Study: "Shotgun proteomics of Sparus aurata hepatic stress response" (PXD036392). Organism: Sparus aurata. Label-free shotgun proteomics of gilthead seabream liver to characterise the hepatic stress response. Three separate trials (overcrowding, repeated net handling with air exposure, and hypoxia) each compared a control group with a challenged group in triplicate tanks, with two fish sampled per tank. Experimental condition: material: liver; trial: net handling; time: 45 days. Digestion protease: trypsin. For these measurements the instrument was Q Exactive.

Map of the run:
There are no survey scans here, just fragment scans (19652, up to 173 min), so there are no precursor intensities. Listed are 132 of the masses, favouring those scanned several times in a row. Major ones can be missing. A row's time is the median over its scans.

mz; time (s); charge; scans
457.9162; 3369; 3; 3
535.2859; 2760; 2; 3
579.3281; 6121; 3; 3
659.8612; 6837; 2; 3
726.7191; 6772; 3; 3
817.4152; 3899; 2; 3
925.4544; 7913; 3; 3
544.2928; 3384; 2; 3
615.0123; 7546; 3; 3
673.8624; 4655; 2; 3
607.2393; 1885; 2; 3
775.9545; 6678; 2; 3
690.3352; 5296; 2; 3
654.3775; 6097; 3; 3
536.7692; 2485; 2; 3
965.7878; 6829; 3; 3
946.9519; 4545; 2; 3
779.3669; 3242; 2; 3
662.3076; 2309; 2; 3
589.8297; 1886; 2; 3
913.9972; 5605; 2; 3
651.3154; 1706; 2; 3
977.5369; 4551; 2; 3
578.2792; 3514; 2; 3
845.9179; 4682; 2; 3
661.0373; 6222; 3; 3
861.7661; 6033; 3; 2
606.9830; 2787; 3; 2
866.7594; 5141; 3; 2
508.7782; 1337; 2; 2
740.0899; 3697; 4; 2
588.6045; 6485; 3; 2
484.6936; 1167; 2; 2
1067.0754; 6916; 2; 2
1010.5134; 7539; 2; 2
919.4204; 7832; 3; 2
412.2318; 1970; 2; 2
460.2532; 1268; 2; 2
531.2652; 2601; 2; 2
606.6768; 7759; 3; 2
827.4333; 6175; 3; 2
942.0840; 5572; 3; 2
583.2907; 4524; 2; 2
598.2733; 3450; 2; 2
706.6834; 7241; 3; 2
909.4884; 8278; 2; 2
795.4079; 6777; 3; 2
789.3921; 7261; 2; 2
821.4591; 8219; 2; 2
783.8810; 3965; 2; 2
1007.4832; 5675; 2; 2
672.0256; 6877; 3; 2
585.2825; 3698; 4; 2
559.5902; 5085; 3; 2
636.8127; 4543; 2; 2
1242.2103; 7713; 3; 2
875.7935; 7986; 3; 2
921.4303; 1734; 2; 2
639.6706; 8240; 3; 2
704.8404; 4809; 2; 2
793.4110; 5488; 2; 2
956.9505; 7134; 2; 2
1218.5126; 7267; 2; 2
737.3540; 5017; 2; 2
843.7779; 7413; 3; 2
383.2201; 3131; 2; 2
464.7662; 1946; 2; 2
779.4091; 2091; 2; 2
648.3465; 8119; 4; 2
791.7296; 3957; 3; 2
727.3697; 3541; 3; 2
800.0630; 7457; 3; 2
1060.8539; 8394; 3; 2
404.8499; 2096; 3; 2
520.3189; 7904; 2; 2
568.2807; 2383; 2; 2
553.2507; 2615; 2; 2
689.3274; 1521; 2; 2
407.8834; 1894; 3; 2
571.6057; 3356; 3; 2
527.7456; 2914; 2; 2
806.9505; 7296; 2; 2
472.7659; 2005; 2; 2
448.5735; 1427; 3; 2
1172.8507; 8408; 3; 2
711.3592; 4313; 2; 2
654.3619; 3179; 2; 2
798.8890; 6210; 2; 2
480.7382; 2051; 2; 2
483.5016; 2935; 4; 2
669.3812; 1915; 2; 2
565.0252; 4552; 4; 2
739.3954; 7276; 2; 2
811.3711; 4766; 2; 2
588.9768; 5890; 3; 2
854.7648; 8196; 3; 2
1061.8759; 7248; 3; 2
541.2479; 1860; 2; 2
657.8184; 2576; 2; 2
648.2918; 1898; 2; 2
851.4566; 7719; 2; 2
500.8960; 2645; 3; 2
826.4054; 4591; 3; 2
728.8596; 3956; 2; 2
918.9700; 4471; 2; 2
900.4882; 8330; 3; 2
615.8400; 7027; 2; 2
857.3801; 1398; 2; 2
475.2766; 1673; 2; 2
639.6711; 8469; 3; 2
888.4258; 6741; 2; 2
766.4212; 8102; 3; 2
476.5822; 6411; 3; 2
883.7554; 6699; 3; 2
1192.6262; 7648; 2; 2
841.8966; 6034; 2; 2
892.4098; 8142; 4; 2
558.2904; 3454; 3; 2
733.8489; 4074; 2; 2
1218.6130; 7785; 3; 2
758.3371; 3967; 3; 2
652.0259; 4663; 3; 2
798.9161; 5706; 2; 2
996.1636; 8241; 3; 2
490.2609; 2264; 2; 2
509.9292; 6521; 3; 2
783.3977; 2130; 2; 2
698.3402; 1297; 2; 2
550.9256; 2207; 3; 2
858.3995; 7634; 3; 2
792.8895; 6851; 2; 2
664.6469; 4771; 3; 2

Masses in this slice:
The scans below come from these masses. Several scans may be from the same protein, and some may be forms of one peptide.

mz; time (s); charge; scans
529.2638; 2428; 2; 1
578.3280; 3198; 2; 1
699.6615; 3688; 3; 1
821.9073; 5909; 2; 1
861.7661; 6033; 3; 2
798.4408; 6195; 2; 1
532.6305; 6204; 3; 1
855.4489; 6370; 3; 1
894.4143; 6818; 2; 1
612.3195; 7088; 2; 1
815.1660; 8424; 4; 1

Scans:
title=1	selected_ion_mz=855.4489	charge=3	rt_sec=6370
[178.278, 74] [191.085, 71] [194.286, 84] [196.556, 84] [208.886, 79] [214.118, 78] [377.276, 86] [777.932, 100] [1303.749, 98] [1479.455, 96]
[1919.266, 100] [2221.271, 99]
Possible identities:
#1 NVNYVNAYAEFIEPHKIKATNK as its M+1 isotope 0.50
#2 something else 0.50
Assignments: y13 2+ (777.93), b2 +NV (214.12)

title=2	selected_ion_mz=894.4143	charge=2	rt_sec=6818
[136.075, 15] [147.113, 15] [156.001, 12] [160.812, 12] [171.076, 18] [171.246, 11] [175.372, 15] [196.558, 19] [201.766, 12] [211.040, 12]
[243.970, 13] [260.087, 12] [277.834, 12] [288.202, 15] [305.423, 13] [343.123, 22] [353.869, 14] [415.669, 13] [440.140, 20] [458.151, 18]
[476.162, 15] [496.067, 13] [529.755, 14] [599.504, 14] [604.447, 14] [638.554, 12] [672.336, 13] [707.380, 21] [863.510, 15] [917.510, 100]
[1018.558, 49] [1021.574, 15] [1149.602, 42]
Possible identities:
#1 DGSTDYMTPLGMSSVVK 0.90
Assignments: y1 +K (147.11), y7 (707.38), y9 +PL (917.51), y10 +T (1018.56), y11 +M (1149.60), b3 +DGS (260.09), b5 +TD (476.16), b4-H2O (343.12), b5-H2O (458.15), immonium Y (136.08)

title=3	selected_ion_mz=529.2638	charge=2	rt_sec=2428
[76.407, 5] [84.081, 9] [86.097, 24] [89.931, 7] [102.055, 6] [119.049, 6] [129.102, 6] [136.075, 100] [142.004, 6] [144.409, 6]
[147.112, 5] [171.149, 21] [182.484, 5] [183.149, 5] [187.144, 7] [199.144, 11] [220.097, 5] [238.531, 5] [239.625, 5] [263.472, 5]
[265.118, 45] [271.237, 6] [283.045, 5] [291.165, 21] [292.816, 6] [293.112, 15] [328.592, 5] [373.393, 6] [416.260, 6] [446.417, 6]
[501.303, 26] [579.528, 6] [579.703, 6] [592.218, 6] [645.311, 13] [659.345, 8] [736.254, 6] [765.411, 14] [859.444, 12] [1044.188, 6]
Possible identities:
#1 YEYTPISGK 0.98
Assignments: y1 +K (147.11), y3 +SG (291.17), y5 +PI (501.30), y7 +YT (765.41), b2 +YE (293.11), y1-H2O (129.10), a2 (265.12), immonium K-NH3 (84.08), immonium L/I (86.10), immonium E (102.06), immonium Y (136.08)

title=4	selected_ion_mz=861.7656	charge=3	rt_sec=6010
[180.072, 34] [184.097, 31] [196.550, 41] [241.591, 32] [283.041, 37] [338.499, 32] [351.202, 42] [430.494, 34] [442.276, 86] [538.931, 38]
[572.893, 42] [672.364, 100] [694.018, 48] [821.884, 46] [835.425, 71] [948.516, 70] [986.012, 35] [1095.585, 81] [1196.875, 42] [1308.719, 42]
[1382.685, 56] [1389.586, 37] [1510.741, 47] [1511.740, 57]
Possible identities:
#1 QPGIGGEVTPHQDATFLYTEPLGR 0.90
Assignments: y4 (442.28), y6 +TE (672.36), y7 +Y (835.43), y8 +L (948.52), y9 +F (1095.59), y12 +DAT (1382.69), y13 +Q (1510.74), y13 iso1 (1511.74)

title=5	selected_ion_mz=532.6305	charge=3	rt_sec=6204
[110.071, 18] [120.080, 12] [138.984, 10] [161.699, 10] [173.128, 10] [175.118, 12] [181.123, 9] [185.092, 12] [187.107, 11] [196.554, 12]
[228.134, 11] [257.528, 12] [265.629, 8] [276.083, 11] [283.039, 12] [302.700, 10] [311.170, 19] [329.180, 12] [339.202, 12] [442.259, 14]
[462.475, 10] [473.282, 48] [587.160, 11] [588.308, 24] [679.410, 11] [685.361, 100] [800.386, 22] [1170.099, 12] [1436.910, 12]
Possible identities:
#1 VQTVVGLVDPDQLGR 0.99
Assignments: y1 +R (175.12), y4 +QLG (473.28), y5 +D (588.31), y6 +P (685.36), y7 +D (800.39), b2 +VQ (228.13), b3 +T (329.18), b3-H2O (311.17), b7-H2O (679.41)

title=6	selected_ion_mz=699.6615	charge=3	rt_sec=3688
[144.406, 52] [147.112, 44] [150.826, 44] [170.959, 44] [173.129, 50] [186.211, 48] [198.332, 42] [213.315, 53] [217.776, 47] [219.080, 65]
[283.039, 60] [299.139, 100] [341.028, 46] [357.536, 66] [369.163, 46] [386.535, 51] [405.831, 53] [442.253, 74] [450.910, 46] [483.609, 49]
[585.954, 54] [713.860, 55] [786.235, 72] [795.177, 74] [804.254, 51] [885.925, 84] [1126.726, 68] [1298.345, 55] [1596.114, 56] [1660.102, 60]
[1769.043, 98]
Possible identities: no confident match

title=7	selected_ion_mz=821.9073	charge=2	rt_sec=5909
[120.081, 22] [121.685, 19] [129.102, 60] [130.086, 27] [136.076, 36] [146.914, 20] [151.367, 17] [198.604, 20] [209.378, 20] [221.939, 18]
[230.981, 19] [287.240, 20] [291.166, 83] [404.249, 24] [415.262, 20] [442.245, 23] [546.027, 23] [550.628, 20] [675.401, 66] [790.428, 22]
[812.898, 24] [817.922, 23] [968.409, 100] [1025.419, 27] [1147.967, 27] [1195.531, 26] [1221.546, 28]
Possible identities:
#1 DREGFFTN[+0.9840]GLTLGSK 0.90
Assignments: y3 +GSK (291.17), y4 +L (404.25), y7 +GLT (675.40), y8 +N[+0.9840] (790.43), b8 (968.41), y1-H2O (129.10), y1-NH3 (130.09), b11-H2O (1221.55), prec-H2O 2+ (812.90), immonium F (120.08)

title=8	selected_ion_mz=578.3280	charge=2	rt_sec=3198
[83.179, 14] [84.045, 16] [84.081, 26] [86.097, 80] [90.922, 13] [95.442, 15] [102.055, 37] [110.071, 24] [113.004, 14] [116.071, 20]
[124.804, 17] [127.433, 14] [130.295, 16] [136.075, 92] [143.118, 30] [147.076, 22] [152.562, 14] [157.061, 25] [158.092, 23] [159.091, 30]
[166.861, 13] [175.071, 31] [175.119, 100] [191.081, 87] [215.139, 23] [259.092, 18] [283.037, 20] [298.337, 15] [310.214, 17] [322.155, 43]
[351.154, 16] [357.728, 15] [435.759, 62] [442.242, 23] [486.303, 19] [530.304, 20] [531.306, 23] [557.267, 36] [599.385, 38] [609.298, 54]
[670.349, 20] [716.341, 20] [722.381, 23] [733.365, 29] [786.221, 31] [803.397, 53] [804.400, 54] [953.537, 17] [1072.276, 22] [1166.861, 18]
Possible identities:
#1 GIDRDLPTLR 0.99
Assignments: y1 +R (175.12), y4 +PTL (486.30), y5 +L (599.39), y7 2+ +RD (435.76), b4 (442.24), b5 +D (557.27), b6 +L (670.35), y1-NH3 (158.09), a2 (143.12), immonium L/I (86.10)

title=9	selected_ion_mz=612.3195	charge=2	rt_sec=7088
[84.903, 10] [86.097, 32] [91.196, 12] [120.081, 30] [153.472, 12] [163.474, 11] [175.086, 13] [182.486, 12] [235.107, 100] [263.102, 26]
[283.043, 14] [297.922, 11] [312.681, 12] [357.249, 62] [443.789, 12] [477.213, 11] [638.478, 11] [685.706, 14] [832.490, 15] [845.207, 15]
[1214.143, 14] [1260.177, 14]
Possible identities:
#1 DFEFSQLPLK 0.90
Assignments: y3 +PLK (357.25), y7 (832.49), b2 +DF (263.10), a2 (235.11), immonium L/I (86.10), immonium F (120.08)

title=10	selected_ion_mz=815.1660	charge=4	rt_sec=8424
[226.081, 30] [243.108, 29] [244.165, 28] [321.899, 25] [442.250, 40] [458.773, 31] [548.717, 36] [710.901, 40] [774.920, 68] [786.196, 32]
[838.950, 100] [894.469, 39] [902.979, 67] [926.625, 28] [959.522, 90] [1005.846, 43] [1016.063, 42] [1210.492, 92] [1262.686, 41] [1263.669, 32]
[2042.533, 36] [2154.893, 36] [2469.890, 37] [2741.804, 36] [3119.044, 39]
Possible identities:
#1 QNPYAC[+57.0215]HENLLLQQETAAVRDELLLYR 0.90
Assignments: y13 2+ (774.92), y14 2+ +Q (838.95), y15 2+ +Q (902.98), y16 2+ +L (959.52), y17 2+ +L (1016.06), y21 2+ (1262.69), y25 3+ (1005.85), b2 +QN (243.11), y15-NH3 2+ (894.47), b2-NH3 (226.08), b9-H2O 2+ (548.72), b10-NH3 (1210.49)

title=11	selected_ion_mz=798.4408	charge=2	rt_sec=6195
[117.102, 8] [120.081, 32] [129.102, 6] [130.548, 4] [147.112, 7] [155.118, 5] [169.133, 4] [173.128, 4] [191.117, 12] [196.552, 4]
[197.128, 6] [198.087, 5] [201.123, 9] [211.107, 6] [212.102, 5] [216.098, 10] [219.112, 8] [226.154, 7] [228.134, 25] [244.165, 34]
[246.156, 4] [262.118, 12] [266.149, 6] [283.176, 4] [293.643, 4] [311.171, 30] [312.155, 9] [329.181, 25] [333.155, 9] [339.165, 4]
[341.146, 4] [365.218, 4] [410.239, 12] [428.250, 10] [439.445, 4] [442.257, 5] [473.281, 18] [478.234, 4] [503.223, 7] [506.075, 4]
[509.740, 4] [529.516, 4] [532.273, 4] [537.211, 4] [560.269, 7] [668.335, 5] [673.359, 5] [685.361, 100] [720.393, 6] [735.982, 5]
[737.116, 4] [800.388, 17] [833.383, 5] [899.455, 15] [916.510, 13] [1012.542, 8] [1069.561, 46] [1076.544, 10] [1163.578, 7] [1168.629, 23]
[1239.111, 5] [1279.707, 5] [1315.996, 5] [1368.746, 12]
Same neutral mass as scan 5, in a different charge state and at about the same time. Shared peaks include scan 5's b2, b3, y4, y6 and y7.
Possible identities:
#1 VQTVVGLVDPDQLGR 0.99
Assignments: y4 (473.28), y6 +PD (685.36), y7 +D (800.39), y8 +V (899.46), y9 +L (1012.54), y10 +G (1069.56), y11 +V (1168.63), y13 +TV (1368.75), b2 +VQ (228.13), b3 +T (329.18), b4 +V (428.25), y6-NH3 (668.34), b2-NH3 (211.11), b3-H2O (311.17), b3-NH3 (312.16), b4-H2O (410.24), internal TV-CO (173.13), internal TV (201.12), internal PDQ (341.15)

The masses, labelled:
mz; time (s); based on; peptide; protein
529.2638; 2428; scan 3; YEYTPISGK; WDR1
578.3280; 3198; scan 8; GIDRDLPTLR; PTER
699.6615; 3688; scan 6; unlabelled; -
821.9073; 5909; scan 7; DREGFFTN[+0.9840]GLTLGSK; pfn2
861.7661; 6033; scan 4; QPGIGGEVTPHQDATFLYTEPLGR; PHYHD1
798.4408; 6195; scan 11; VQTVVGLVDPDQLGR; PTER
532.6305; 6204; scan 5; VQTVVGLVDPDQLGR; PTER
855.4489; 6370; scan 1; NVNYVNAYAEFIEPHKIKATNK as its M+1 isotope (only a guess); TXNRD3, if the peptide is right
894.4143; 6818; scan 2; DGSTDYMTPLGMSSVVK; RNLS
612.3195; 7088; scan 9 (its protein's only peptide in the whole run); DFEFSQLPLK; srprb (rests on one peptide)
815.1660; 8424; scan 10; QNPYAC[+57.0215]HENLLLQQETAAVRDELLLYR; PTER

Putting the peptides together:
- Scans 5, 8, 10 and 11: 3 peptides of N-acetyltaurine hydrolase (PTER, A0A671VWX0). These scans cover residues 8-22, 62-88 and 102-111 of its 349 residues.